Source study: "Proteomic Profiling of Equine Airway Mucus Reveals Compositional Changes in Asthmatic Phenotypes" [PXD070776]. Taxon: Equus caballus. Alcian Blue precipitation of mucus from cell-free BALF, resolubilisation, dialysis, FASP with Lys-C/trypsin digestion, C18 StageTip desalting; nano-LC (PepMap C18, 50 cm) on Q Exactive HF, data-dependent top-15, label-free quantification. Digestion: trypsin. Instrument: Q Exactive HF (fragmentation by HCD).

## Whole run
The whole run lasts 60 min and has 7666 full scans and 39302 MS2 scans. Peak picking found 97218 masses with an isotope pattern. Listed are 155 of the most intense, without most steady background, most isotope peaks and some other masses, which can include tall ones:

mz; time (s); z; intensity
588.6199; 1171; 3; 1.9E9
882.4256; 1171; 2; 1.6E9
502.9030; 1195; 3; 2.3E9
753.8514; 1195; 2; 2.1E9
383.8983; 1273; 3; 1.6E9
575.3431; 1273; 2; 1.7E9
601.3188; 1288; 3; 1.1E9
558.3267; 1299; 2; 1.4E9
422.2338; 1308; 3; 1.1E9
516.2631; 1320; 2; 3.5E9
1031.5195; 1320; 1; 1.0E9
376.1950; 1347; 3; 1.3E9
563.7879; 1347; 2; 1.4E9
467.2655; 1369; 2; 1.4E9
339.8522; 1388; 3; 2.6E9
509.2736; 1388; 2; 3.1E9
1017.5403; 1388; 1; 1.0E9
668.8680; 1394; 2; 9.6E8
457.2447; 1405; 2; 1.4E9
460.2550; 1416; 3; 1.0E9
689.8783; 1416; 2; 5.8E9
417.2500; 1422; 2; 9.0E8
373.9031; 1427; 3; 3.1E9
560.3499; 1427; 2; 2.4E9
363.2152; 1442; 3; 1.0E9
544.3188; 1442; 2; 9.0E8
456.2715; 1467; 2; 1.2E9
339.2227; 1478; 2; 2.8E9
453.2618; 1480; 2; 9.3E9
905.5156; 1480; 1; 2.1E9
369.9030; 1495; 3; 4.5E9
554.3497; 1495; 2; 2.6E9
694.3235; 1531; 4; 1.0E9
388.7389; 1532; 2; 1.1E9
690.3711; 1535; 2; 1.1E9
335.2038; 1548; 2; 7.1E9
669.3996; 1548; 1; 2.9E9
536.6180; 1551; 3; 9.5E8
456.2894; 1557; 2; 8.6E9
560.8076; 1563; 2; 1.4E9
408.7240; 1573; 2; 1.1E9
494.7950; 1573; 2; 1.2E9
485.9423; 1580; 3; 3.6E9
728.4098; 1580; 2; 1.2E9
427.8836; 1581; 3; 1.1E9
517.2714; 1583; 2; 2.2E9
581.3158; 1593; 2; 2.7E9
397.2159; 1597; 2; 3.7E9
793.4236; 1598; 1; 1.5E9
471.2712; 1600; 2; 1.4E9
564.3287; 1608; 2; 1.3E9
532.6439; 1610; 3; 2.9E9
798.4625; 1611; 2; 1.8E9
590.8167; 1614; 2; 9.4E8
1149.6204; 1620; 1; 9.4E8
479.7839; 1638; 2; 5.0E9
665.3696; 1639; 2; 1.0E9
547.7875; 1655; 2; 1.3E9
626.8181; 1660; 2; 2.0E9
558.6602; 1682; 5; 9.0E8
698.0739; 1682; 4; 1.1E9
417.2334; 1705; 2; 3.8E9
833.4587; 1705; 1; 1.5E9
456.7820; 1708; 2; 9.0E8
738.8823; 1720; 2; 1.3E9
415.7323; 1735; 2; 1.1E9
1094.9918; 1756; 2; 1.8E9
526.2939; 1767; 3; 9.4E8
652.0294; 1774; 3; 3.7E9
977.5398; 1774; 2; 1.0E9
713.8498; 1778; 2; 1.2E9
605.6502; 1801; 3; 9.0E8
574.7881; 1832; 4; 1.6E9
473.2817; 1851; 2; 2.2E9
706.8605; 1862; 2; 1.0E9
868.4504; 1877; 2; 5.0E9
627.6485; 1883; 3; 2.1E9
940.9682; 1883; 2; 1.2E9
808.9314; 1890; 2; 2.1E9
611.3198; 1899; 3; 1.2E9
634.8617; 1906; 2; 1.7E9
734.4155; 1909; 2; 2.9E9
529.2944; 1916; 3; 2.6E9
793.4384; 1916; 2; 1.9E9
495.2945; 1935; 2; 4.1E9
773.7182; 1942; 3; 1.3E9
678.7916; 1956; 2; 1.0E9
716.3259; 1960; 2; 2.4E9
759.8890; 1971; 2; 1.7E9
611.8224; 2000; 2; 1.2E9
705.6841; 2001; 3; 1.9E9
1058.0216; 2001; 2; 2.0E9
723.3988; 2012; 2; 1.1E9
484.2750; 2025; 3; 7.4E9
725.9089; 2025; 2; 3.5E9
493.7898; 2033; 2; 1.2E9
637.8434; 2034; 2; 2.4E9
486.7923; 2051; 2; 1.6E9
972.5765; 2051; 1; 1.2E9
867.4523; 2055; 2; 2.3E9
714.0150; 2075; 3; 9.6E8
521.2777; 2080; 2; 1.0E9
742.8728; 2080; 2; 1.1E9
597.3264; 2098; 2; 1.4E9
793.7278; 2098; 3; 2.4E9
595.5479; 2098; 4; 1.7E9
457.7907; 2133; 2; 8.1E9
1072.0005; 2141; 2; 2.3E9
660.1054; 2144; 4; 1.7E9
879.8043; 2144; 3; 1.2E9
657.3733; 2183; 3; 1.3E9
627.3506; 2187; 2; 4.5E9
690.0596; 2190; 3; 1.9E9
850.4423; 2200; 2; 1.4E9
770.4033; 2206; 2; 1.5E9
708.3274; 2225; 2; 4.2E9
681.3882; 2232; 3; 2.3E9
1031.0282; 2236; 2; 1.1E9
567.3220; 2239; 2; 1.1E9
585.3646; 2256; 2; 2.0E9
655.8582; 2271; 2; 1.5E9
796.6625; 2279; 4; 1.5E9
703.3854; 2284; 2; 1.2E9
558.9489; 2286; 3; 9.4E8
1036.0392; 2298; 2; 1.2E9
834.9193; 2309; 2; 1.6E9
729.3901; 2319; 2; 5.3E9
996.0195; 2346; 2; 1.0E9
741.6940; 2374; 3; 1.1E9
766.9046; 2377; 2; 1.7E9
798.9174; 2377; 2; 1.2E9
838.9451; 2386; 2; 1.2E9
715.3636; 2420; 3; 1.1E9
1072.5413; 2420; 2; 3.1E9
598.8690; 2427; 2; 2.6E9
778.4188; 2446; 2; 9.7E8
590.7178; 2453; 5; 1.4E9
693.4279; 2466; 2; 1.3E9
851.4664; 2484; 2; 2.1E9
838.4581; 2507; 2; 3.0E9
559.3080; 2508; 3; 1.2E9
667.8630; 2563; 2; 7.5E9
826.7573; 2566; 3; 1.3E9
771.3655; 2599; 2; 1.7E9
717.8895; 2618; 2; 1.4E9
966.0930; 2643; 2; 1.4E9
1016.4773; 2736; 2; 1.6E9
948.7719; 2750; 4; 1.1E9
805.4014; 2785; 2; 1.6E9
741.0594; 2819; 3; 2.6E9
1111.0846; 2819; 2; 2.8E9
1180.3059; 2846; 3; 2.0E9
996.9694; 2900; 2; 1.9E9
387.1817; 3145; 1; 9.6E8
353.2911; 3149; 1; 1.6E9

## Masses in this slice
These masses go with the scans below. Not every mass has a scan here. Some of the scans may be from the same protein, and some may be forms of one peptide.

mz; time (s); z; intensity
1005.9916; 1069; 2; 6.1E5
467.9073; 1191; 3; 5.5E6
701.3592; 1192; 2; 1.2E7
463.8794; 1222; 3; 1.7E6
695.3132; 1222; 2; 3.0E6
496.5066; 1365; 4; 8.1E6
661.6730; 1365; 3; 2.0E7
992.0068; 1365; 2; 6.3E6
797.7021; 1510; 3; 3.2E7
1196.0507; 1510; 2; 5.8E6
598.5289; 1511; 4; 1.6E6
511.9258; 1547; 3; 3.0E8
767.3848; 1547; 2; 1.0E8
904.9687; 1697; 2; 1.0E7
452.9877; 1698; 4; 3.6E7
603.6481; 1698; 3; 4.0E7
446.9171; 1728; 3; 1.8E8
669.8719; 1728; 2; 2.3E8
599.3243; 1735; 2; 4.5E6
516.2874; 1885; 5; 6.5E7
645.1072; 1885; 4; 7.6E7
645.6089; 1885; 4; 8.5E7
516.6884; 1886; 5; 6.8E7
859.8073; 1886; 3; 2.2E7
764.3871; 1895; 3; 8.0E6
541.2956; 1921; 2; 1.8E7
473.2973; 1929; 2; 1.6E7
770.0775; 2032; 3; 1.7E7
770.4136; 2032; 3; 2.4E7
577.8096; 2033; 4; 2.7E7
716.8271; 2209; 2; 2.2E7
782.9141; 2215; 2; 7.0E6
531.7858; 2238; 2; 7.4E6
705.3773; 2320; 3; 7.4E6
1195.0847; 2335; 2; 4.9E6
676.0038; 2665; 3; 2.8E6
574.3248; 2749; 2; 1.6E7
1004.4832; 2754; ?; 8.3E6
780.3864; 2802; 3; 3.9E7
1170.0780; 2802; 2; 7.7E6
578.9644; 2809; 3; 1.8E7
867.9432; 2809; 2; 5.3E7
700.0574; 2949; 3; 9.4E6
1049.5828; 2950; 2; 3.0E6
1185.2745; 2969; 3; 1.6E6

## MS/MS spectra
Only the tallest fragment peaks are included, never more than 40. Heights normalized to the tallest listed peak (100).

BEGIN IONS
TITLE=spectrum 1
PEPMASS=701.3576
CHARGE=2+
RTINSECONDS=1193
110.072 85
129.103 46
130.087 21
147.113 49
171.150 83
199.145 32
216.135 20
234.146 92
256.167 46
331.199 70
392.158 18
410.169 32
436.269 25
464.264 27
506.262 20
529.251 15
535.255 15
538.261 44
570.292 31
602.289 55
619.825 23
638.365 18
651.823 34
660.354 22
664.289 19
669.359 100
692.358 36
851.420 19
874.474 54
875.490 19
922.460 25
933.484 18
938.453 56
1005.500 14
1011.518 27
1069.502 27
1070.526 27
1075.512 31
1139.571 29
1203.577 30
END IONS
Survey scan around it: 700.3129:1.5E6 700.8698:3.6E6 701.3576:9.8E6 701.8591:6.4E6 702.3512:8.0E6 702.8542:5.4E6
Sequence: VVGAHSLEEM(ox)VSK
Probability correct: 99%
Runners-up: n/a
Source protein: 6-phosphogluconate dehydrogenase, decarboxylating (PGD, A0A9L0TPP8)
Explained peaks: 110.072 [imm(H)]; 129.103 [y1-H2O]; 130.087 [y1-NH3]; 147.113 [y1]; 171.150 [a2]; 199.145 [b2]; 216.135 [y2-H2O]; 234.146 [y2]; 256.167 [b3]; 436.269 [a5]; 464.264 [b5]; 506.262 [y9-CH4SO++]; 529.251 [y9-H2O++]; 535.255 [b10++]; 538.261 [y9++]; 570.292 [y11-CH4SO++]; 602.289 [y11++]; 619.825 [y12-CH4SO++]; 651.823 [y12++]; 669.359 [prec-CH4SO++]; 692.358 [prec-H2O++]; 851.420 [y7]; 922.460 [b9]; 938.453 [y8]; 1005.500 [b10-CH4SO]; 1011.518 [y9-CH4SO]; 1069.502 [b10]; 1075.512 [y9]; 1139.571 [y11-CH4SO]; 1203.577 [y11]

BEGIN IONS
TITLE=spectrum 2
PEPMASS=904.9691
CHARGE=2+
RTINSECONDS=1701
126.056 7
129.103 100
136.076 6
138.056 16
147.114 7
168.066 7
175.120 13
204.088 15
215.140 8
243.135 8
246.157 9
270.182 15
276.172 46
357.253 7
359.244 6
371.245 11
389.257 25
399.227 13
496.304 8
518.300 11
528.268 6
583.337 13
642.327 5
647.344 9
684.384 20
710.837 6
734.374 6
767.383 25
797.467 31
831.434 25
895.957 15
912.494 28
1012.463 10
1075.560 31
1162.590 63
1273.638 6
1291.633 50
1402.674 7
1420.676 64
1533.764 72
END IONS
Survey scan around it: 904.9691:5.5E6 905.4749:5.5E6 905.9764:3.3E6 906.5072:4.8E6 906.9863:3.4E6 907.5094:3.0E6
Sequence: FKLEESYDLTSHLAR
Probability correct: 99%
Runners-up: n/a
Source protein: Leukocyte elastase inhibitor (SERPINB1, P05619)
Explained peaks: 136.076 [imm(Y)]; 175.120 [y1]; 215.140 [internal LT]; 243.135 [internal LE]; 246.157 [y2]; 276.172 [b2]; 359.244 [y3]; 371.245 [b3-H2O]; 389.257 [b3]; 496.304 [y4]; 518.300 [b4]; 583.337 [y5]; 647.344 [b5]; 684.384 [y6]; 710.837 [y12++]; 734.374 [b6]; 767.383 [y13++]; 797.467 [y7]; 831.434 [y14++]; 895.957 [prec-H2O++]; 912.494 [y8]; 1012.463 [b8]; 1075.560 [y9]; 1162.590 [y10]; 1291.633 [y11]; 1402.674 [y12-H2O]; 1420.676 [y12]; 1533.764 [y13]

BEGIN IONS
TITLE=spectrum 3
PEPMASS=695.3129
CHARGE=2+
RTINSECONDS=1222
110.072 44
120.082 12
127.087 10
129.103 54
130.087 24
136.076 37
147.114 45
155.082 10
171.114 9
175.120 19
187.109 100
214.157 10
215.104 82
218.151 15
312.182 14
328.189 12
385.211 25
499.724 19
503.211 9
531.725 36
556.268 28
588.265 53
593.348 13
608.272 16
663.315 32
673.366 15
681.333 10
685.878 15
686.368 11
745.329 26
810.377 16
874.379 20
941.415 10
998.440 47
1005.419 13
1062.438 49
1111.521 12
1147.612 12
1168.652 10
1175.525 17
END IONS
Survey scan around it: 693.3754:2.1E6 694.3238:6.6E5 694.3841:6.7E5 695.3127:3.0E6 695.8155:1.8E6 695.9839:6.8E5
Sequence: DVLGMEHNEM(ox)AK
Probability correct: 99%
Runners-up: n/a
Source protein: 6-phosphogluconate dehydrogenase, decarboxylating (PGD, A0A9L0TPP8)
Explained peaks: 110.072 [imm(H)]; 129.103 [y1-H2O]; 130.087 [y1-NH3]; 147.114 [y1]; 171.114 [internal LG]; 187.109 [a2]; 215.104 [b2]; 218.151 [y2]; 328.189 [b3]; 385.211 [b4]; 499.724 [y9-CH4SO++]; 503.211 [y8++]; 531.725 [y9++]; 556.268 [y10-CH4SO++]; 588.265 [y10++]; 608.272 [y5]; 663.315 [prec-CH4SO++]; 681.333 [y6-CH4SO]; 745.329 [y6]; 810.377 [y7-CH4SO]; 874.379 [y7]; 941.415 [y8-CH4SO]; 998.440 [y9-CH4SO]; 1005.419 [y8]; 1062.438 [y9]; 1111.521 [y10-CH4SO]; 1175.525 [y10]

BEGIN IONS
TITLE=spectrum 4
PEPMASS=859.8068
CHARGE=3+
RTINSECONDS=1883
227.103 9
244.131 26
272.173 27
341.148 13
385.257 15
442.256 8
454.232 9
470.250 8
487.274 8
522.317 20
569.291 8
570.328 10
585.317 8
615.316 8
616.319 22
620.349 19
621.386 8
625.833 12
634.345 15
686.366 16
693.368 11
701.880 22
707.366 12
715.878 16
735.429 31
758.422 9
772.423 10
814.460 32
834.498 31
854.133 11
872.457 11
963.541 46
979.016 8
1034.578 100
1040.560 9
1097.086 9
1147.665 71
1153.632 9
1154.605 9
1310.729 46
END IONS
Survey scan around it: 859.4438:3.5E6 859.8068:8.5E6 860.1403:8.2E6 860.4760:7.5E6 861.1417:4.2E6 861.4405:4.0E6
Sequence: LREWTKPENLYLAEVNVHLPR
Probability correct: 99%
Runners-up: n/a
Source protein: Leukocyte elastase inhibitor (SERPINB1, P05619)
Explained peaks: 227.103 [internal PE]; 272.173 [y2]; 341.148 [internal PEN]; 385.257 [y3]; 454.232 [internal PENL]; 522.317 [y4]; 569.291 [b9-NH3++]; 585.317 [b4]; 621.386 [y5]; 625.833 [b10-NH3++]; 634.345 [b10++]; 686.366 [b5]; 707.366 [b11-NH3++]; 715.878 [b11++]; 735.429 [y6]; 772.423 [b12++]; 814.460 [b6]; 834.498 [y7]; 854.133 [prec-NH3+++]; 872.457 [b14++]; 963.541 [y8]; 979.016 [b16++]; 1034.578 [y9]; 1040.560 [b8]; 1097.086 [b18++]; 1147.665 [y10]; 1153.632 [b19++]; 1154.605 [b9]; 1310.729 [y11]

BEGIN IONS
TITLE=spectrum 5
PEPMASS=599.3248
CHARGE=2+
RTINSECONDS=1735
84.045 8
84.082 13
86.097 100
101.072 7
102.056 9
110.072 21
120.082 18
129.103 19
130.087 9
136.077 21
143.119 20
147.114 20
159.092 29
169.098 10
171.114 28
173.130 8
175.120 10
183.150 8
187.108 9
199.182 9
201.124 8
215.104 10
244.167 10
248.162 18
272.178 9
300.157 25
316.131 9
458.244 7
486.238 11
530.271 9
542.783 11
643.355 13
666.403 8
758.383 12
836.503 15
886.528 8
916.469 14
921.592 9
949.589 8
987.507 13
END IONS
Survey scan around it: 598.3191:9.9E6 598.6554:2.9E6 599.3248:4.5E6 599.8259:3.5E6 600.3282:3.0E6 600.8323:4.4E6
Sequence: IPASWINPSGR
Probability correct: 99%
Runners-up: n/a
Source protein: Tripeptidyl-peptidase 2 (TPP2, F6RBW6)
Explained peaks: 86.097 [imm(L/I)]; 159.092 [imm(W)]; 175.120 [y1]; 183.150 [a2]; 458.244 [internal ASWI]; 530.271 [y5]; 542.783 [y10++]; 643.355 [y6]; 916.469 [y8]; 987.507 [y9]

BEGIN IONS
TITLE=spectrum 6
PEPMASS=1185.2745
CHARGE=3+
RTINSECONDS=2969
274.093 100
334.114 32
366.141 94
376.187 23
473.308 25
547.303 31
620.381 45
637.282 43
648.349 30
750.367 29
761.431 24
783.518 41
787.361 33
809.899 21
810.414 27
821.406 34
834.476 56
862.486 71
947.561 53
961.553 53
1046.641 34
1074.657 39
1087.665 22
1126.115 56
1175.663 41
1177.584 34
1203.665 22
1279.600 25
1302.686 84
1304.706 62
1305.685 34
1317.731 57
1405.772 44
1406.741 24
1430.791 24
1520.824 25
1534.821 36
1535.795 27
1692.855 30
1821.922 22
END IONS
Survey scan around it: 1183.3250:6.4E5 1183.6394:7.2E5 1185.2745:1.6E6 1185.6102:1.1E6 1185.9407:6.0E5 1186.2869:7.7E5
Sequence: DGSQQTGIFC(cam)ALLNLLESAETEEVIDVFQVVK selected as M+1
Probability correct: 90%
Runners-up: n/a
Source protein: Receptor-type tyrosine-protein phosphatase C (PTPRC, A0A3Q2HB55)
Explained peaks: 473.308 [y4]; 620.381 [y5]; 787.361 [b8]; 834.476 [y7]; 947.561 [y8]; 1046.641 [y9]; 1175.663 [y10]; 1304.706 [y11]; 1405.772 [y12]; 1534.821 [y13]; 1692.855 [y15]; 1821.922 [y16]

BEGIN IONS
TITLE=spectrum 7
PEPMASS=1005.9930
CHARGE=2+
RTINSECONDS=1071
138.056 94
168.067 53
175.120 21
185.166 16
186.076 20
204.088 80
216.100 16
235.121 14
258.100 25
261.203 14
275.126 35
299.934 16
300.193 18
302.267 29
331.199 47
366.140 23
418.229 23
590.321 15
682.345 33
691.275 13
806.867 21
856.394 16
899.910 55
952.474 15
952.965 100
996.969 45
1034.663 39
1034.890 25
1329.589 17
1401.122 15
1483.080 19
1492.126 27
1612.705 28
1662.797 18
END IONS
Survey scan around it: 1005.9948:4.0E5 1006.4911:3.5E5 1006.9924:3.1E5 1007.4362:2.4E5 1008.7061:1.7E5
Sequence: none found

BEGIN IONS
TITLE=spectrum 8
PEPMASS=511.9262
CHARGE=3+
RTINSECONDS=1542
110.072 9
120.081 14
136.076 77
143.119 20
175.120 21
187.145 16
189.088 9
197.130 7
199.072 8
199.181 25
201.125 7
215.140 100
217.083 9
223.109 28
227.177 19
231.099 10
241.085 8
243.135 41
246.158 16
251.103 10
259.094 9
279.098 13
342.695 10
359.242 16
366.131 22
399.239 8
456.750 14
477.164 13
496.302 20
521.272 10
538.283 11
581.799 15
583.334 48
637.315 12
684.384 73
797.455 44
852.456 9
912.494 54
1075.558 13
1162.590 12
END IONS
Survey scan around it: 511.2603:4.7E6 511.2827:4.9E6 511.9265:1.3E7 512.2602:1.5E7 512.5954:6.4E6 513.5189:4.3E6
Compared with scan 2, the neutral mass is about 275.17 Da lighter. Recurring here: scan 2's y2, y3, y4, y5, y6, y8, y9 and y10. Moved by the same mass: scan 2's b4 to 243.135 (b2 here).
Sequence: LEESYDLTSHLAR
Probability correct: 99%
Runners-up: n/a
Source protein: Leukocyte elastase inhibitor (SERPINB1, P05619)
Explained peaks: 110.072 [imm(H)]; 136.076 [imm(Y)]; 175.120 [y1]; 189.088 [internal TS]; 199.072 [internal ES-H2O]; 215.140 [a2]; 217.083 [internal ES]; 223.109 [internal SY-CO]; 231.099 [internal EE-CO]; 241.085 [internal EE-H2O]; 243.135 [b2]; 246.158 [y2]; 251.103 [internal SY]; 259.094 [internal EE]; 279.098 [internal YD]; 342.695 [y6++]; 359.242 [y3]; 366.131 [internal SYD]; 399.239 [y7++]; 456.750 [y8++]; 496.302 [y4]; 538.283 [y9++]; 581.799 [y10++]; 583.334 [y5]; 637.315 [y11-H2O++]; 684.384 [y6]; 912.494 [y8]; 1075.558 [y9]; 1162.590 [y10]

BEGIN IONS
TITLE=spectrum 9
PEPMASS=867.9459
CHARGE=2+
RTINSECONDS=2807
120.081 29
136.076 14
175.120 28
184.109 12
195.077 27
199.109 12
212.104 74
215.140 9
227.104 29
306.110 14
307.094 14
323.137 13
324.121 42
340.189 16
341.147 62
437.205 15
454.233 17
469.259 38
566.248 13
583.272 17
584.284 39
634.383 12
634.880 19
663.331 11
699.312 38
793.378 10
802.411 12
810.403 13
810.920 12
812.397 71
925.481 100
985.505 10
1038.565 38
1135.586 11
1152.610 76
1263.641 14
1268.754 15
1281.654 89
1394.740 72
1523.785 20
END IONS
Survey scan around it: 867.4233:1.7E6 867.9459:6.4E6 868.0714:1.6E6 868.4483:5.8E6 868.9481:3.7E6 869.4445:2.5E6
Sequence: NPELENLLLDDFFR
Probability correct: 99%
Runners-up: n/a
Source protein: 6-phosphogluconate dehydrogenase, decarboxylating (PGD, A0A9L0TPP8)
Explained peaks: 120.081 [imm(F)]; 175.120 [y1]; 184.109 [a2]; 195.077 [b2-NH3]; 199.109 [internal PE-CO]; 212.104 [b2]; 227.104 [internal PE]; 323.137 [b3-H2O]; 324.121 [b3-NH3]; 340.189 [internal PEL]; 341.147 [b3]; 437.205 [b4-NH3]; 454.233 [b4]; 469.259 [y3]; 566.248 [b5-NH3]; 583.272 [b5]; 584.284 [y4]; 699.312 [y5]; 793.378 [b7-NH3]; 802.411 [y13-NH3++]; 810.403 [b7]; 810.920 [y13++]; 812.397 [y6]; 925.481 [y7]; 1038.565 [y8]; 1135.586 [y9-NH3]; 1152.610 [y9]; 1263.641 [y10-H2O]; 1281.654 [y10]; 1394.740 [y11]; 1523.785 [y12]

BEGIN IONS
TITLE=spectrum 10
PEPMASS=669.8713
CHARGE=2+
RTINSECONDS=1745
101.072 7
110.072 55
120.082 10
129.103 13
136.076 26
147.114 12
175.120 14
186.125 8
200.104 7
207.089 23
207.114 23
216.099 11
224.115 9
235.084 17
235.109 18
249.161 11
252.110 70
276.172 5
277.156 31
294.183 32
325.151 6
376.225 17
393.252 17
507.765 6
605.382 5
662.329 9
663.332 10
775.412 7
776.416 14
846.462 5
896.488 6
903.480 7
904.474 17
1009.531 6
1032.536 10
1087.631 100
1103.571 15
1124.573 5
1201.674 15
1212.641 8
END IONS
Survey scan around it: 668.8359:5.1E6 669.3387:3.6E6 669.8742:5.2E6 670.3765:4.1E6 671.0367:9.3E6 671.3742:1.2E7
Sequence: HNPSANILFLGR
Probability correct: 90%
Runners-up: n/a
Source protein: Leukocyte elastase inhibitor (SERPINB1, P05619)
Explained peaks: 110.072 [imm(H)]; 120.082 [imm(F)]; 175.120 [y1]; 224.115 [a2]; 235.084 [b2-NH3]; 252.110 [b2]; 605.382 [y5]; 1087.631 [y10]; 1201.674 [y11]

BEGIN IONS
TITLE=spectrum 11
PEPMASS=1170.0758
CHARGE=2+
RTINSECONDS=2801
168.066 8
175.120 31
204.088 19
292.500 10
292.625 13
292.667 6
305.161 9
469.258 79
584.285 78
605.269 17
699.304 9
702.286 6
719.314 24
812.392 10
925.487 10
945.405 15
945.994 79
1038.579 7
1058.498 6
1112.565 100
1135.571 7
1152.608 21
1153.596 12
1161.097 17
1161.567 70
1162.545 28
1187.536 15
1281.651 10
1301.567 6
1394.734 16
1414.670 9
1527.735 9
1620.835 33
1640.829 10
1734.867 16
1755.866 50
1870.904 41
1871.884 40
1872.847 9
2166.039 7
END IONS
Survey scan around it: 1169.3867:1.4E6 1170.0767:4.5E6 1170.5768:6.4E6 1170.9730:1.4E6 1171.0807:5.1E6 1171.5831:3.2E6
Against scan 9, the neutral mass is about 604.26 Da heavier. The peaks in common include that scan's y4, y5, y6, y7, y8, y9, y10 and y11. Shifted by that mass: scan 9's b3 to 945.405 (b8 here), b4 to 1058.498 (b9 here), b5 to 1187.536 (b10 here), b7 to 1414.670 (b12 here).
Sequence: DAFDRNPELENLLLDDFFR
Probability correct: 99%
Runners-up: n/a
Source protein: 6-phosphogluconate dehydrogenase, decarboxylating (PGD, A0A9L0TPP8)
Explained peaks: 175.120 [y1]; 305.161 [y2-NH3]; 469.258 [y3]; 584.285 [y4]; 605.269 [b5]; 699.304 [y5]; 702.286 [b6-NH3]; 719.314 [b6]; 812.392 [y6]; 925.487 [y7]; 945.405 [b8]; 945.994 [y15++]; 1038.579 [y8]; 1058.498 [b9]; 1112.565 [y18++]; 1135.571 [y9-NH3]; 1152.608 [y9]; 1161.567 [prec-NH3++]; 1187.536 [b10]; 1281.651 [y10]; 1301.567 [b11]; 1394.734 [y11]; 1414.670 [b12]; 1527.735 [b13]; 1620.835 [y13]; 1640.829 [b14]; 1734.867 [y14]; 1755.866 [b15]; 1870.904 [b16]

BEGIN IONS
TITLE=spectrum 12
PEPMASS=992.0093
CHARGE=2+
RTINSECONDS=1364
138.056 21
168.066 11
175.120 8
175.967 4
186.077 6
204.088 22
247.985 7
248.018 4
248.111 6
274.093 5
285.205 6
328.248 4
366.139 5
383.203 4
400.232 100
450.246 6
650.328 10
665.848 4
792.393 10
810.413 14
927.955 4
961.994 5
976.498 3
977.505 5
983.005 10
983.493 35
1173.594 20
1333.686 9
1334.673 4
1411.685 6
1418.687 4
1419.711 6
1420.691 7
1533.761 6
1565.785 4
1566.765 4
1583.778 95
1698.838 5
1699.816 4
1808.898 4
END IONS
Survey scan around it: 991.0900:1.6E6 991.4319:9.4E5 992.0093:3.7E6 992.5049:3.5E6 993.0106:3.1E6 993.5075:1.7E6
Sequence: KRDPPSEPSPLEAEFQR
Probability correct: 90%
Runners-up: n/a
Source protein: Receptor-type tyrosine-protein phosphatase C (PTPRC, A0A3Q2HB55)
Explained peaks: 175.120 [y1]; 285.205 [b2]; 383.203 [b3-NH3]; 400.232 [b3]; 450.246 [y3]; 650.328 [y5]; 792.393 [y14++]; 810.413 [b7]; 927.955 [y16++]; 976.498 [b9-H2O]; 983.005 [prec-H2O++]; 983.493 [prec-NH3++]; 1173.594 [y10]; 1333.686 [b12]; 1533.761 [b14]; 1583.778 [y14]; 1808.898 [b16]

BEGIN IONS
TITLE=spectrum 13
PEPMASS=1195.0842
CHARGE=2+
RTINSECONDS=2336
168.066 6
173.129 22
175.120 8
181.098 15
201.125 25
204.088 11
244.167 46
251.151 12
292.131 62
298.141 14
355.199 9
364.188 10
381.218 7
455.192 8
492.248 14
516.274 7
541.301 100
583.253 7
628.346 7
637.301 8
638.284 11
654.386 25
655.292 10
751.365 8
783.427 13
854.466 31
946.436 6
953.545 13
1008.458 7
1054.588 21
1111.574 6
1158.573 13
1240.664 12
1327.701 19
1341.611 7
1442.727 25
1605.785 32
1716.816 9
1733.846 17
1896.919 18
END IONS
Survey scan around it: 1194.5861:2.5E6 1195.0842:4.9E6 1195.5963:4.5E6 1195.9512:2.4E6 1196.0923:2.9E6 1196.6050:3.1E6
Sequence: TVYQYQYDSWTVAELPAEPK selected as M+1
Probability correct: 99%
Runners-up: n/a
Source protein: Receptor-type tyrosine-protein phosphatase C (PTPRC, A0A3Q2HB55)
Explained peaks: 173.129 [a2]; 201.125 [b2]; 244.167 [y2]; 292.131 [internal YQ]; 298.141 [internal PAE]; 355.199 [y3-H2O]; 364.188 [b3]; 455.192 [internal YQY]; 492.248 [b4]; 541.301 [y5]; 583.253 [internal YQYQ]; 637.301 [b5-H2O]; 638.284 [b5-NH3]; 654.386 [y6]; 783.427 [y7]; 854.466 [y8]; 946.436 [b7]; 1054.588 [y10]; 1240.664 [y11]; 1327.701 [y12]; 1442.727 [y13]; 1605.785 [y14]; 1716.816 [y15-NH3]; 1733.846 [y15]; 1896.919 [y16]

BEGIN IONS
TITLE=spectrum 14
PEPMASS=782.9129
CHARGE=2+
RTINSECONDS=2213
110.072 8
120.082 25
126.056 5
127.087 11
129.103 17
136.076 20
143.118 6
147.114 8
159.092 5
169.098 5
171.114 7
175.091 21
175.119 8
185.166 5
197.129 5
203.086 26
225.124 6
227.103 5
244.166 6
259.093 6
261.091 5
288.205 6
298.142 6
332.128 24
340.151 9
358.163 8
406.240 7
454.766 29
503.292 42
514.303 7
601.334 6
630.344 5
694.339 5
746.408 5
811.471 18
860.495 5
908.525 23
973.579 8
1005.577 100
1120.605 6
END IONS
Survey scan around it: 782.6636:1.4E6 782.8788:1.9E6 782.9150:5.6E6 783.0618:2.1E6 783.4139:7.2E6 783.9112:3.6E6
Sequence: AMELDPPPLSPELR
Probability correct: 99%
Runners-up: n/a
Source protein: Peptidoglycan recognition protein 2 (A0A3Q2HAH3)
Explained peaks: 175.091 [a2]; 175.119 [y1]; 203.086 [b2]; 227.103 [internal PE]; 261.091 [internal ME]; 288.205 [y2]; 332.128 [b3]; 340.151 [internal ELD-H2O]; 358.163 [internal ELD]; 406.240 [y7++]; 454.766 [y8++]; 503.292 [y9++]; 514.303 [y4]; 601.334 [y5]; 811.471 [y7]; 908.525 [y8]; 1005.577 [y9]; 1120.605 [y10]

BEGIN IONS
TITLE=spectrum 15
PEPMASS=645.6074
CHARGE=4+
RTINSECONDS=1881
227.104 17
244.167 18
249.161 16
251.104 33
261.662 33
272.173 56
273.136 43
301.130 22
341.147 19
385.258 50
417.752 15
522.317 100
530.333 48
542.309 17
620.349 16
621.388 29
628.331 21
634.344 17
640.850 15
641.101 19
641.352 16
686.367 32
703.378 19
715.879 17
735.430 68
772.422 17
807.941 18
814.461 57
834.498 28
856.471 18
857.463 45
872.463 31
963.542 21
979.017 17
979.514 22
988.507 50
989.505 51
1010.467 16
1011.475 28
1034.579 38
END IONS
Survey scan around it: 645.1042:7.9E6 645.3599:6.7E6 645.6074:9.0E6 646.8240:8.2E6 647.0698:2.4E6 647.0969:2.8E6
Sequence: LREWTKPENLYLAEVNVHLPR selected as M+2
Probability correct: 99%
Runners-up: n/a
Source protein: Leukocyte elastase inhibitor (SERPINB1, P05619)
Explained peaks: 227.104 [internal PE]; 261.662 [y4++]; 272.173 [y2]; 341.147 [internal PEN]; 385.258 [y3]; 417.752 [y7++]; 522.317 [y4]; 621.388 [y5]; 634.344 [b10++]; 640.850 [prec-NH3++++]; 641.101 [prec-NH3++++ M+1]; 641.352 [prec-NH3++++ M+2]; 686.367 [b5]; 715.879 [b11++]; 735.430 [y6]; 772.422 [b12++]; 807.941 [b13++]; 814.461 [b6]; 834.498 [y7]; 872.463 [b14++]; 963.542 [y8]; 979.017 [b16++]; 979.514 [b16++ M+1]; 1034.579 [y9]

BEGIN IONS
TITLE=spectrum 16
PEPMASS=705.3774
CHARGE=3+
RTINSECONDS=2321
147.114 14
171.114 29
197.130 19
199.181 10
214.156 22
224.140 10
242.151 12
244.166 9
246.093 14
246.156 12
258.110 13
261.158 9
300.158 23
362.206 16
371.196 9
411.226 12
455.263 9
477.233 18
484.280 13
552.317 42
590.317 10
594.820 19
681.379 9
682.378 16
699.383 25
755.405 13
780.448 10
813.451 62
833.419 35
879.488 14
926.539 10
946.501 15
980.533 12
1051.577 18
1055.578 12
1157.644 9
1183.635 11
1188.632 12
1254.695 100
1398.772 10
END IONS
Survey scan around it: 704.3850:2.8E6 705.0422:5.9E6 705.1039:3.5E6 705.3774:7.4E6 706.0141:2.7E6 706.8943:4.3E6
Sequence: QLMNVEPIHADILLDTYK selected as M+1
Probability correct: 90%
Runners-up: n/a
Source protein: Receptor-type tyrosine-protein phosphatase C (PTPRC, A0A3Q2HB55)
Explained peaks: 147.114 [y1]; 214.156 [a2]; 224.140 [b2-H2O]; 242.151 [b2]; 300.158 [internal ADI]; 411.226 [y3]; 594.820 [y10++]; 755.405 [y13-H2O++]; 980.533 [y8]; 1051.577 [y9]; 1188.632 [y10]; 1398.772 [y12]

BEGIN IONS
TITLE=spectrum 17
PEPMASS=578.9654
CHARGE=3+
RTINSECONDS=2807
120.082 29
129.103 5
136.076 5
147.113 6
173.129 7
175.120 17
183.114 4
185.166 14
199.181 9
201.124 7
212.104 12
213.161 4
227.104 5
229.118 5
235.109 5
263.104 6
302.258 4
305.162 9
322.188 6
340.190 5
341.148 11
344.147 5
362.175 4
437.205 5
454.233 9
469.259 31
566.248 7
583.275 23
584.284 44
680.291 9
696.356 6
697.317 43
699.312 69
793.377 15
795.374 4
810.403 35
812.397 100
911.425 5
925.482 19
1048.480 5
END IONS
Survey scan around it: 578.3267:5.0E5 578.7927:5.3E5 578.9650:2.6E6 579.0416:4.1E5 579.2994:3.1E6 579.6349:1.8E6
Same neutral mass as scan 9, at another charge and at about the same time. Recurring here: scan 9's b5, b7, y1, y3, y4, y5, y6 and y7.
Sequence: NPELENLLLDDFFR
Probability correct: 99%
Runners-up: n/a
Source protein: 6-phosphogluconate dehydrogenase, decarboxylating (PGD, A0A9L0TPP8)
Explained peaks: 120.082 [imm(F)]; 175.120 [y1]; 201.124 [internal LD-CO]; 212.104 [b2]; 227.104 [internal PE]; 229.118 [internal LD]; 235.109 [internal DF-CO]; 263.104 [internal DF]; 305.162 [y2-NH3]; 322.188 [y2]; 340.190 [internal PEL]; 341.148 [b3]; 344.147 [internal LDD]; 437.205 [b4-NH3]; 454.233 [b4]; 469.259 [y3]; 566.248 [b5-NH3]; 583.275 [b5]; 584.284 [y4]; 680.291 [b6-NH3]; 696.356 [internal PELENL]; 697.317 [b6]; 699.312 [y5]; 793.377 [b7-NH3]; 795.374 [y6-NH3]; 810.403 [b7]; 812.397 [y6]; 925.482 [y7]

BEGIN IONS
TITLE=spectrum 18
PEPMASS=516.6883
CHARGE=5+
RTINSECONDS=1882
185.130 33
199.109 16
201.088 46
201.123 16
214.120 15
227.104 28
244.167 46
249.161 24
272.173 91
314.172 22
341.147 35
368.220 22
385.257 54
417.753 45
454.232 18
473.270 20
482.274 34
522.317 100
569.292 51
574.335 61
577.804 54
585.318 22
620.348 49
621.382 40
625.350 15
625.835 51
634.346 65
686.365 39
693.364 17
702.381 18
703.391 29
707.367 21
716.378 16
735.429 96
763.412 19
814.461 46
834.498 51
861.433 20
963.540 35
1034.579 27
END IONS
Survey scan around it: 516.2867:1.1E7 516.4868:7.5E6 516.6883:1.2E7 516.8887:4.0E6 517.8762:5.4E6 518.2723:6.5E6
Sequence: LREWTKPENLYLAEVNVHLPR selected as M+2
Probability correct: 99%
Runners-up: n/a
Source protein: Leukocyte elastase inhibitor (SERPINB1, P05619)
Explained peaks: 185.130 [internal LA]; 199.109 [internal PE-CO]; 201.088 [internal AE]; 214.120 [internal VN]; 227.104 [internal PE]; 272.173 [y2]; 314.172 [internal LAE]; 341.147 [internal PEN]; 368.220 [y6++]; 385.257 [y3]; 417.753 [y7++]; 454.232 [internal PENL]; 473.270 [y8-H2O++]; 482.274 [y8++]; 522.317 [y4]; 569.292 [b9-NH3++]; 574.335 [y10++]; 577.804 [b9++]; 585.318 [b4]; 621.382 [y5]; 625.835 [b10-NH3++]; 634.346 [b10++]; 686.365 [b5]; 707.367 [b11-NH3++]; 735.429 [y6]; 763.412 [b12-H2O++]; 814.461 [b6]; 834.498 [y7]; 963.540 [y8]; 1034.579 [y9]

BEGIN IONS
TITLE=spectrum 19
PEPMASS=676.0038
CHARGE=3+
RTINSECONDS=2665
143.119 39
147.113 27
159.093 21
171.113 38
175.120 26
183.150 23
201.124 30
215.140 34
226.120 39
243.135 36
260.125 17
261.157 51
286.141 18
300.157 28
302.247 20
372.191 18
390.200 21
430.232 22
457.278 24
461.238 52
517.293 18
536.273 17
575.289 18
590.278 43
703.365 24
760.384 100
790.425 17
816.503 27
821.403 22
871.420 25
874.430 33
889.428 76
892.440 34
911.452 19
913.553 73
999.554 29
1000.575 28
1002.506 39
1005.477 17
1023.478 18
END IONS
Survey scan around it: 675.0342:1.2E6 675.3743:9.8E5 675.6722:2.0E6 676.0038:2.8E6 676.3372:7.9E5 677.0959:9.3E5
Sequence: TGTYIGIDAMLEGLEAENK selected as M+1
Probability correct: 99%
Runners-up: n/a
Source protein: Receptor-type tyrosine-protein phosphatase C (PTPRC, A0A3Q2HB55)
Explained peaks: 143.119 [internal IG-CO]; 147.113 [y1]; 171.113 [internal IG]; 215.140 [internal LE-CO]; 243.135 [internal LE]; 260.125 [b3]; 261.157 [y2]; 286.141 [internal GID]; 300.157 [internal IDA]; 372.191 [y3-H2O]; 390.200 [y3]; 461.238 [y4]; 536.273 [b5]; 575.289 [b6-H2O]; 590.278 [y5]; 703.365 [y6]; 760.384 [y7]; 821.403 [b8]; 871.420 [y8-H2O]; 874.430 [b9-H2O]; 889.428 [y8]; 892.440 [b9]; 1002.506 [y9]; 1005.477 [b10-H2O]; 1023.478 [b10]

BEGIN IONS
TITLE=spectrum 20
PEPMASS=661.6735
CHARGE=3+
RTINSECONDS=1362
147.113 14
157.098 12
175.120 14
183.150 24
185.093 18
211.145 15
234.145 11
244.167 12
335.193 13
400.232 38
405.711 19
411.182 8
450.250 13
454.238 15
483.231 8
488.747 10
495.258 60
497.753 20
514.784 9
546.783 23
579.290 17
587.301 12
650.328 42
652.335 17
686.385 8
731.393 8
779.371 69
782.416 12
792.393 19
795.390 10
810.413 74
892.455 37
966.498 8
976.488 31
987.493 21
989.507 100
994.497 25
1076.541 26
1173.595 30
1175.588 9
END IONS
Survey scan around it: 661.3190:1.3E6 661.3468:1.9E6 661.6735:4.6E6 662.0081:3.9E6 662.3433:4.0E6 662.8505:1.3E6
Same neutral mass as scan 12, in a different charge state and at about the same time. The peaks in common include that scan's b3, b7, y1, y3, y5, y10 and y14++.
Sequence: KRDPPSEPSPLEAEFQR
Probability correct: 99%
Runners-up: n/a
Source protein: Receptor-type tyrosine-protein phosphatase C (PTPRC, A0A3Q2HB55)
Explained peaks: 157.098 [internal PS-CO]; 175.120 [y1]; 183.150 [internal PL-CO]; 185.093 [internal PS]; 211.145 [internal PL]; 400.232 [b3]; 405.711 [b7++]; 450.250 [y3]; 454.238 [b8++]; 488.747 [b9-H2O++]; 495.258 [y8++]; 497.753 [b9++]; 579.290 [y4]; 587.301 [y10++]; 650.328 [y5]; 779.371 [y6]; 782.416 [a7]; 792.393 [y14++]; 810.413 [b7]; 892.455 [y7]; 966.498 [a9]; 976.488 [b9-H2O]; 989.507 [y8]; 994.497 [b9]; 1076.541 [y9]; 1173.595 [y10]

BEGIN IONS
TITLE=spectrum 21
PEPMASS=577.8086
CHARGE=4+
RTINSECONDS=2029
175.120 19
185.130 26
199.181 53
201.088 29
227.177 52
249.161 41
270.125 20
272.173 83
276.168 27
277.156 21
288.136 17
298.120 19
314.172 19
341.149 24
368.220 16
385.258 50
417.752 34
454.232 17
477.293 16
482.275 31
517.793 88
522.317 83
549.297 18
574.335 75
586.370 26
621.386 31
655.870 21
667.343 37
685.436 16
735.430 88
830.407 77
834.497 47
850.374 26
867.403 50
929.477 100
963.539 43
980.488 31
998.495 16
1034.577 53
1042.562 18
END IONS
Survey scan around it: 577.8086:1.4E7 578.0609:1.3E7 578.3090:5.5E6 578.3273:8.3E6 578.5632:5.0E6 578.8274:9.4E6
Compared with scan 4, this peptide measures about 269.19 Da lighter. Shared peaks include scan 4's y2, y3, y4, y5, y6, y7, y8 and y9.
Sequence: EWTKPENLYLAEVNVHLPR
Probability correct: 99%
Runners-up: n/a
Source protein: Leukocyte elastase inhibitor (SERPINB1, P05619)
Explained peaks: 175.120 [y1]; 185.130 [internal LA]; 201.088 [internal AE]; 249.161 [internal LY-CO]; 272.173 [y2]; 277.156 [internal LY]; 288.136 [a2]; 298.120 [b2-H2O]; 314.172 [internal LAE]; 341.149 [internal PEN]; 368.220 [y6++]; 385.258 [y3]; 417.752 [y7++]; 454.232 [internal PENL]; 482.275 [y8++]; 517.793 [y9++]; 522.317 [y4]; 574.335 [y10++]; 621.386 [y5]; 655.870 [y11++]; 735.430 [y6]; 834.497 [y7]; 867.403 [b7-H2O]; 963.539 [y8]; 980.488 [b8-H2O]; 998.495 [b8]; 1034.577 [y9]

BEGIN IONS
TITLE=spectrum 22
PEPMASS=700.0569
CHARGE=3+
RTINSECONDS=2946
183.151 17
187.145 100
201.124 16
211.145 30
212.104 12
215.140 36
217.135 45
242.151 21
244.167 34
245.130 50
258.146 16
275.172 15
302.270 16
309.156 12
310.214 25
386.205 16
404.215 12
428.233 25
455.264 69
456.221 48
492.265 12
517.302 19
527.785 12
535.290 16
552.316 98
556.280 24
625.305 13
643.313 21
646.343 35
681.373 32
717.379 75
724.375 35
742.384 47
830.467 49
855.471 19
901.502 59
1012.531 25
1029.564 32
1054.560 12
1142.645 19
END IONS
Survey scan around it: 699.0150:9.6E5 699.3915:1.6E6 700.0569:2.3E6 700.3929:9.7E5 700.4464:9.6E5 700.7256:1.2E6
Sequence: TLPLVMDSVIQALAELEQK
Probability correct: 99%
Runners-up: n/a
Source protein: Peptidoglycan recognition protein 2 (A0A3Q2HAH3)
Explained peaks: 183.151 [internal LP-CO]; 187.145 [a2]; 211.145 [internal LP]; 215.140 [b2]; 242.151 [internal IQ]; 258.146 [y2-NH3]; 275.172 [y2]; 310.214 [internal PLV]; 386.205 [y3-H2O]; 404.215 [y3]; 517.302 [y4]; 556.280 [internal PLVMD]; 643.313 [internal PLVMDS]; 646.343 [y5]; 717.379 [y6]; 830.467 [y7]; 901.502 [y8]; 1012.531 [y9-NH3]; 1029.564 [y9]; 1142.645 [y10]

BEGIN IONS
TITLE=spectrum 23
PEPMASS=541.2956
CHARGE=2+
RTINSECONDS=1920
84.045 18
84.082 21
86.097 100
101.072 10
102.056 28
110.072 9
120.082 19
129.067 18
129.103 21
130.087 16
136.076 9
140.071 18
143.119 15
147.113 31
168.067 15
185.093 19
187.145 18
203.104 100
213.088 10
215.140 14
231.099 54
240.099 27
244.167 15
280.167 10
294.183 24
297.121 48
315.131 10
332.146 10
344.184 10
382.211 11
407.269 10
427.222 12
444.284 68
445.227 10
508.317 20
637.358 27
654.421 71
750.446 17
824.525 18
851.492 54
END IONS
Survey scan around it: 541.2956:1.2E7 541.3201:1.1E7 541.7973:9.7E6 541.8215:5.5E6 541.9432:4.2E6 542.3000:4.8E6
Sequence: TETIETLFK
Probability correct: 99%
Runners-up: n/a
Source protein: Receptor-type tyrosine-protein phosphatase C (PTPRC, A0A3Q2HB55)
Explained peaks: 84.045 [imm(E-H2O)]; 84.082 [imm(K-NH3)]; 86.097 [imm(L/I)]; 102.056 [imm(E)]; 120.082 [imm(F)]; 129.103 [y1-H2O]; 130.087 [y1-NH3]; 147.113 [y1]; 187.145 [internal TI-CO]; 203.104 [a2]; 213.088 [b2-H2O]; 215.140 [internal TI]; 231.099 [b2]; 294.183 [y2]; 332.146 [b3]; 344.184 [internal ETI]; 407.269 [y3]; 427.222 [b4-H2O]; 445.227 [b4]; 508.317 [y4]; 637.358 [y5]; 750.446 [y6]; 851.492 [y7]
Probable co-eluting peptide: EQGLPLPSIK, charge 2, m/z 541.32; its peaks: 315.131 [b3]; 444.284 [y4]; 654.421 [y6]; 824.525 [y8]

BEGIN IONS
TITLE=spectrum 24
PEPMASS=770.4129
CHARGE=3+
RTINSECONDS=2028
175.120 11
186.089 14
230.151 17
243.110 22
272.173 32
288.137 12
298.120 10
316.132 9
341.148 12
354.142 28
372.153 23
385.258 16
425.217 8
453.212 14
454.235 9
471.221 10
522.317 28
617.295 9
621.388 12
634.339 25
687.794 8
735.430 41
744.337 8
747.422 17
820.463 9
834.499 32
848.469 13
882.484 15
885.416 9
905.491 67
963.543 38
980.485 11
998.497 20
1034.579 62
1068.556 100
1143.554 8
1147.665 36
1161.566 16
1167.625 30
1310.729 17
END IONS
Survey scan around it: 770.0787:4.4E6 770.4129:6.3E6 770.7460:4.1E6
Sequence: EWTKPENLYLAEVNVHLPR selected as M+1
Probability correct: 99%
Runners-up: n/a
Source protein: Leukocyte elastase inhibitor (SERPINB1, P05619)
Explained peaks: 175.120 [y1]; 230.151 [internal TK]; 272.173 [y2]; 288.137 [a2]; 298.120 [b2-H2O]; 316.132 [b2]; 341.148 [internal PEN]; 385.258 [y3]; 454.235 [internal PENL]; 522.317 [y4]; 617.295 [internal PENLY]; 621.388 [y5]; 735.430 [y6]; 834.499 [y7]; 882.484 [y15++]; 885.416 [b7]; 963.543 [y8]; 980.485 [b8-H2O]; 998.497 [b8]; 1034.579 [y9]; 1143.554 [b9-H2O]; 1147.665 [y10]; 1161.566 [b9]; 1310.729 [y11]

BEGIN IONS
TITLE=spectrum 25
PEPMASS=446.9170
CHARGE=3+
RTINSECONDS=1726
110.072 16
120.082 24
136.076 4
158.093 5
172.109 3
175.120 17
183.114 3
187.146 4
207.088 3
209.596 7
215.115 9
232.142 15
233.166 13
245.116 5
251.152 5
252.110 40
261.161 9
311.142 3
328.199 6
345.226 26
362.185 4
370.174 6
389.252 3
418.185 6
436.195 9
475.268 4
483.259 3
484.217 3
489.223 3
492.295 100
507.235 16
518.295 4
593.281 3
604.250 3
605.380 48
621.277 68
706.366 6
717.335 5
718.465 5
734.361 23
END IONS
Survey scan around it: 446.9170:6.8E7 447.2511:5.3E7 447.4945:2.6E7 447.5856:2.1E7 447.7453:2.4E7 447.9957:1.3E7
The same neutral mass as scan 10, in a different charge state and at about the same time. The peaks in common include scan 10's b2, y1 and y5.
Sequence: HNPSANILFLGR
Probability correct: 99%
Runners-up: n/a
Source protein: Leukocyte elastase inhibitor (SERPINB1, P05619)
Explained peaks: 110.072 [imm(H)]; 120.082 [imm(F)]; 158.093 [y1-NH3]; 175.120 [y1]; 209.596 [b4-H2O++]; 215.115 [y2-NH3]; 232.142 [y2]; 233.166 [internal LF-CO]; 245.116 [b5-H2O++]; 252.110 [b2]; 261.161 [internal LF]; 311.142 [b6++]; 328.199 [y3-NH3]; 345.226 [y3]; 370.174 [internal NPSA]; 418.185 [b4-H2O]; 436.195 [b4]; 475.268 [y4-NH3]; 483.259 [internal PSANI]; 489.223 [b5-H2O]; 492.295 [y4]; 507.235 [b5]; 593.281 [a6]; 604.250 [b6-NH3]; 605.380 [y5]; 621.277 [b6]; 706.366 [a7]; 717.335 [b7-NH3]; 718.465 [y6]; 734.361 [b7]

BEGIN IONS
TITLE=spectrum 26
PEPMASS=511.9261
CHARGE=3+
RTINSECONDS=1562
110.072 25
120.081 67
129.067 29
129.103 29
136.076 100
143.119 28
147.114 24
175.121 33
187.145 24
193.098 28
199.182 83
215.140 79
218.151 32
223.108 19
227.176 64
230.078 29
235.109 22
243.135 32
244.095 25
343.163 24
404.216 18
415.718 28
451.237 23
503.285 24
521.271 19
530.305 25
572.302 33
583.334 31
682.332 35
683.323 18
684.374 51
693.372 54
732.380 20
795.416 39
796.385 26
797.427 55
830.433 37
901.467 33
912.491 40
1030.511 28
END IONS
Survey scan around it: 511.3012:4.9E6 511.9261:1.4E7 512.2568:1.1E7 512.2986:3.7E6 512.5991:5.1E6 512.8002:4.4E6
The same precursor as scan 8 and at about the same time. The peaks in common include scan 8's b2, y1, y5, y6 and y8.
Sequence: LEESYDLTSHLAR
Probability correct: 90%
Runners-up: n/a
Source protein: Leukocyte elastase inhibitor (SERPINB1, P05619)
Explained peaks: 110.072 [imm(H)]; 136.076 [imm(Y)]; 175.121 [y1]; 215.140 [a2]; 243.135 [b2]; 583.334 [y5]; 684.374 [y6]; 912.491 [y8]

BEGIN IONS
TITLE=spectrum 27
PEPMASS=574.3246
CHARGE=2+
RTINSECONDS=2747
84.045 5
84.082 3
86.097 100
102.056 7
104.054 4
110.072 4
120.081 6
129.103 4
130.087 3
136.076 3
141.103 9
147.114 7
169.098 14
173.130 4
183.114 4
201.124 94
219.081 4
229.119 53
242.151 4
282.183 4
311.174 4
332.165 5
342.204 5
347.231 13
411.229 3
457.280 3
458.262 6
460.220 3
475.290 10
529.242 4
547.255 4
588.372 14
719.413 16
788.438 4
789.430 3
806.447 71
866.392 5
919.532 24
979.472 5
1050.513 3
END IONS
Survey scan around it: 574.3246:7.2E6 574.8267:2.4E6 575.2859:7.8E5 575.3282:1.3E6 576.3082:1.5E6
Sequence: DLISMIQSLK
Probability correct: 99%
Runners-up: n/a
Source protein: Receptor-type tyrosine-protein phosphatase C (PTPRC, A0A3Q2HB55)
Explained peaks: 84.045 [imm(Q-NH3)]; 84.082 [imm(K-NH3)]; 86.097 [imm(L/I)]; 104.054 [imm(M)]; 129.103 [y1-H2O]; 130.087 [y1-NH3]; 147.114 [y1]; 201.124 [a2]; 219.081 [internal SM]; 229.119 [b2]; 242.151 [internal IQ]; 332.165 [internal ISM]; 342.204 [b3]; 347.231 [y3]; 411.229 [b4-H2O]; 457.280 [y4-H2O]; 458.262 [y4-NH3]; 475.290 [y4]; 588.372 [y5]; 719.413 [y6]; 788.438 [y7-H2O]; 806.447 [y7]; 919.532 [y8]

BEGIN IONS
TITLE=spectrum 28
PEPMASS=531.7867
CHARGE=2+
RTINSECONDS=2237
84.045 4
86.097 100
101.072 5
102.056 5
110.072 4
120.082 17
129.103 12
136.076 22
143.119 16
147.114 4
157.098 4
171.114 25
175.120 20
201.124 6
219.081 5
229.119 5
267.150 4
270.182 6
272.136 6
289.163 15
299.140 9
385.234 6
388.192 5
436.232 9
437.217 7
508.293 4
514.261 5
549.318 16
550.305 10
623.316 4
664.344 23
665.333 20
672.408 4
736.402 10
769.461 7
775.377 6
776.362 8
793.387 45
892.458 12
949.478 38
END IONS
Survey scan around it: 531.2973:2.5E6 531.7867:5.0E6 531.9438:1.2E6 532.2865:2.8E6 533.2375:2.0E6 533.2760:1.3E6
Sequence: LGVQ(deam)DLFNR
Probability correct: 90%
Runners-up: n/a
Source protein: Leukocyte elastase inhibitor (SERPINB1, P05619)
Explained peaks: 86.097 [imm(L/I)]; 120.082 [imm(F)]; 129.103 [internal GV-CO]; 143.119 [a2]; 157.098 [internal GV]; 171.114 [b2]; 175.120 [y1]; 201.124 [internal VQ(deam)-CO]; 229.119 [internal VQ(deam)]; 270.182 [b3]; 272.136 [y2-NH3]; 289.163 [y2]; 388.192 [y6-H2O++]; 436.232 [y3]; 549.318 [y4]; 664.344 [y5]; 775.377 [y6-H2O]; 776.362 [y6-NH3]; 793.387 [y6]; 892.458 [y7]; 949.478 [y8]

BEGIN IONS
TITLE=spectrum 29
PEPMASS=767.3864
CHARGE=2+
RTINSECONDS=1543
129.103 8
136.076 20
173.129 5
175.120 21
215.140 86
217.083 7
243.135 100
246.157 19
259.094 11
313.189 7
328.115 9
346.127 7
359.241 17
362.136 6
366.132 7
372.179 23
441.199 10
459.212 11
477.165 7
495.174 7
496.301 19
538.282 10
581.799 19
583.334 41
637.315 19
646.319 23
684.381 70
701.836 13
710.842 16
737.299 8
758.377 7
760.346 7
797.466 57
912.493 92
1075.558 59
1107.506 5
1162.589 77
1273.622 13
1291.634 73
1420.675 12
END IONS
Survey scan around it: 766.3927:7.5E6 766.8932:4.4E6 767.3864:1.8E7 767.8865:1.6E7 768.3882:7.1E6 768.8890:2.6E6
The same neutral mass as scan 8, in a different charge state and at about the same time. Shared peaks include scan 8's y4, y5, y6, y8, y9, y9++, y10 and y10++.
Sequence: LEESYDLTSHLAR
Probability correct: 99%
Runners-up: n/a
Source protein: Leukocyte elastase inhibitor (SERPINB1, P05619)
Explained peaks: 136.076 [imm(Y)]; 175.120 [y1]; 215.140 [a2]; 217.083 [internal ES]; 243.135 [b2]; 246.157 [y2]; 259.094 [internal EE]; 328.115 [internal EES-H2O]; 346.127 [internal EES]; 359.241 [y3]; 366.132 [internal SYD]; 372.179 [b3]; 441.199 [b4-H2O]; 459.212 [b4]; 495.174 [internal ESYD]; 496.301 [y4]; 538.282 [y9++]; 581.799 [y10++]; 583.334 [y5]; 637.315 [y11-H2O++]; 646.319 [y11++]; 684.381 [y6]; 701.836 [y12-H2O++]; 710.842 [y12++]; 737.299 [b6]; 758.377 [prec-H2O++]; 797.466 [y7]; 912.493 [y8]; 1075.558 [y9]; 1162.589 [y10]; 1273.622 [y11-H2O]; 1291.634 [y11]; 1420.675 [y12]

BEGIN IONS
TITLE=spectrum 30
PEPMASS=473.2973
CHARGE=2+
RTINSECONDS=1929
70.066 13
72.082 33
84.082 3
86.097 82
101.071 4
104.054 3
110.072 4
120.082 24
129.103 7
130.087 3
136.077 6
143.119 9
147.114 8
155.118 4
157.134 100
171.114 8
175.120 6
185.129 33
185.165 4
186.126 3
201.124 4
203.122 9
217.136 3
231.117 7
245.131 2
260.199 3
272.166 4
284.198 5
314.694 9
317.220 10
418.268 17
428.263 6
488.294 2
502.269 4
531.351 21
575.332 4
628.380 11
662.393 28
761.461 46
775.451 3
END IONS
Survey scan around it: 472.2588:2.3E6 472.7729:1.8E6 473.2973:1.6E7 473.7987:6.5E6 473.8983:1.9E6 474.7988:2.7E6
Sequence: AIVMLTGLK
Probability correct: 99%
Runners-up: n/a
Source protein: Receptor-type tyrosine-protein phosphatase C (PTPRC, A0A3Q2HB55)
Explained peaks: 72.082 [imm(V)]; 84.082 [imm(K-NH3)]; 86.097 [imm(L/I)]; 104.054 [imm(M)]; 129.103 [y1-H2O]; 130.087 [y1-NH3]; 143.119 [internal GL-CO]; 147.114 [y1]; 157.134 [a2]; 171.114 [internal GL]; 185.129 [b2]; 201.124 [y4-NH3++]; 203.122 [internal VM-CO]; 217.136 [internal ML-CO]; 231.117 [internal VM]; 245.131 [internal ML]; 260.199 [y2]; 284.198 [b3]; 317.220 [y3]; 418.268 [y4]; 531.351 [y5]; 662.393 [y6]; 761.461 [y7]

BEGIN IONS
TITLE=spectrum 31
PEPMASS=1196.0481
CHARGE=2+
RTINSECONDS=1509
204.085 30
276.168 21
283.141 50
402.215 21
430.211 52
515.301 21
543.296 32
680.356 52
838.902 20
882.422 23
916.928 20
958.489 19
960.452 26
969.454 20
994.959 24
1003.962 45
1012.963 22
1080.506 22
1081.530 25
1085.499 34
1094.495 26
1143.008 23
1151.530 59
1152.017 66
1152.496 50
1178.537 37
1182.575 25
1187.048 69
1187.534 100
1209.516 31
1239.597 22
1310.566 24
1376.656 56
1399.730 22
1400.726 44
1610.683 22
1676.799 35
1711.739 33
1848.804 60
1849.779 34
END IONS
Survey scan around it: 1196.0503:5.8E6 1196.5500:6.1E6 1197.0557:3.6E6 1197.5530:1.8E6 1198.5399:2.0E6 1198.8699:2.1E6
Sequence: PGQFIHTNWTGHGGSVSSSSYNA
Probability correct: 99%
Runners-up: n/a
Source protein: 6-phosphogluconate dehydrogenase, decarboxylating (PGD, A0A9L0TPP8)
Explained peaks: 283.141 [b3]; 402.215 [a4]; 430.211 [b4]; 515.301 [a5]; 543.296 [b5]; 680.356 [b6]; 838.902 [b16++]; 882.422 [b17++]; 916.928 [b18-H2O++]; 960.452 [b19-H2O++]; 969.454 [b19++]; 1003.962 [b20-H2O++]; 1012.963 [b20++]; 1081.530 [b9]; 1085.499 [b21-H2O++]; 1094.495 [b21++]; 1143.008 [b22-NH3++]; 1151.530 [b22++]; 1152.496 [y12]; 1182.575 [b10]; 1187.048 [prec-H2O++]; 1187.534 [prec-NH3++]; 1209.516 [y13]; 1239.597 [b11]; 1310.566 [y14]; 1376.656 [b12]; 1610.683 [y16]; 1676.799 [b16]; 1711.739 [y17]; 1848.804 [y18]

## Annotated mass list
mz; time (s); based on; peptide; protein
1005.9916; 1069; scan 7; unassigned; -
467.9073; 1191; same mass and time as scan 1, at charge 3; VVGAHSLEEM(ox)VSK; PGD
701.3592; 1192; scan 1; VVGAHSLEEM(ox)VSK; PGD
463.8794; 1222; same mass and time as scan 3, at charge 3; DVLGMEHNEM(ox)AK; PGD
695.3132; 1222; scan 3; DVLGMEHNEM(ox)AK; PGD
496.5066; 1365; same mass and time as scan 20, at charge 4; KRDPPSEPSPLEAEFQR; PTPRC
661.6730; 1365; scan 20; KRDPPSEPSPLEAEFQR; PTPRC
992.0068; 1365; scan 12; KRDPPSEPSPLEAEFQR; PTPRC
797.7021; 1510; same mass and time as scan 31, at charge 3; PGQFIHTNWTGHGGSVSSSSYNA; PGD
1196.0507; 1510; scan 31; PGQFIHTNWTGHGGSVSSSSYNA; PGD
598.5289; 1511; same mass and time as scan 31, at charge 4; PGQFIHTNWTGHGGSVSSSSYNA; PGD
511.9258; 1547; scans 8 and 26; LEESYDLTSHLAR; SERPINB1
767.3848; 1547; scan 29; LEESYDLTSHLAR; SERPINB1
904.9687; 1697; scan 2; FKLEESYDLTSHLAR; SERPINB1
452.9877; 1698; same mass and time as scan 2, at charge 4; FKLEESYDLTSHLAR; SERPINB1
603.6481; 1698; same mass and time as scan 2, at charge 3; FKLEESYDLTSHLAR; SERPINB1
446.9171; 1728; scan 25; HNPSANILFLGR; SERPINB1
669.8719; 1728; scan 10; HNPSANILFLGR; SERPINB1
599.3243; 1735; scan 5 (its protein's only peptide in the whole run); IPASWINPSGR; TPP2 (rests on one peptide)
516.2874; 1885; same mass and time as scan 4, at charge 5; LREWTKPENLYLAEVNVHLPR; SERPINB1
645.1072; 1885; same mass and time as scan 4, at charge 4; LREWTKPENLYLAEVNVHLPR; SERPINB1
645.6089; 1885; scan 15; LREWTKPENLYLAEVNVHLPR selected as M+2; SERPINB1
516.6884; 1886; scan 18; LREWTKPENLYLAEVNVHLPR selected as M+2; SERPINB1
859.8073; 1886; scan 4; LREWTKPENLYLAEVNVHLPR; SERPINB1
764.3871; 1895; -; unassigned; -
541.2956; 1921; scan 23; TETIETLFK; PTPRC
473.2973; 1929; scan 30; AIVMLTGLK; PTPRC
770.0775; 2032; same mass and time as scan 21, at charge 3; EWTKPENLYLAEVNVHLPR; SERPINB1
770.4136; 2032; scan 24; EWTKPENLYLAEVNVHLPR selected as M+1; SERPINB1
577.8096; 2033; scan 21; EWTKPENLYLAEVNVHLPR; SERPINB1
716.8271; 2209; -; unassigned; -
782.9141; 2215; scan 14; AMELDPPPLSPELR; Peptidoglycan recognition protein 2 (A0A3Q2HAH3)
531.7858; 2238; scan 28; LGVQ(deam)DLFNR; SERPINB1
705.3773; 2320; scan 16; QLMNVEPIHADILLDTYK selected as M+1; PTPRC
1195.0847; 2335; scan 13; TVYQYQYDSWTVAELPAEPK selected as M+1; PTPRC
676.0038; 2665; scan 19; TGTYIGIDAMLEGLEAENK selected as M+1; PTPRC
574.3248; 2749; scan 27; DLISMIQSLK; PTPRC
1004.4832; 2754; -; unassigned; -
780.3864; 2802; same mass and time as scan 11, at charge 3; DAFDRNPELENLLLDDFFR; PGD
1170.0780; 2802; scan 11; DAFDRNPELENLLLDDFFR; PGD
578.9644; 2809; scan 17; NPELENLLLDDFFR; PGD
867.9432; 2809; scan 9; NPELENLLLDDFFR; PGD
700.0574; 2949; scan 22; TLPLVMDSVIQALAELEQK; Peptidoglycan recognition protein 2 (A0A3Q2HAH3)
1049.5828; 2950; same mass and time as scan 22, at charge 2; TLPLVMDSVIQALAELEQK; Peptidoglycan recognition protein 2 (A0A3Q2HAH3)
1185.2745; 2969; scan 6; DGSQQTGIFC(cam)ALLNLLESAETEEVIDVFQVVK selected as M+1; PTPRC

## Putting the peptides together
- Scans 1, 3, 9, 11, 17 and 31: 5 peptides of 6-phosphogluconate dehydrogenase, decarboxylating (PGD, A0A9L0TPP8). These scans cover residues 109-121, 264-275, 435-453 and 518-540 of its 540 residues.
- Scans 2, 4, 8, 10, 15, 18, 21, 24, 25, 26, 28 and 29: 6 peptides of Leukocyte elastase inhibitor (SERPINB1, P05619). These scans cover residues 255-299 and 364-375 of its 379 residues.
- Scans 6, 12, 13, 16, 19, 20, 23, 27 and 30: 8 peptides of Receptor-type tyrosine-protein phosphatase C (PTPRC, A0A3Q2HB55). These scans cover residues 419-427, 662-679, 896-914, 970-986, 1093-1101, 1152-1181 and 1207-1238 of its 1341 residues.
- Scans 14 and 22: 2 peptides of Peptidoglycan recognition protein 2 (A0A3Q2HAH3). These scans cover residues 20-38 and 60-73 of its 390 residues.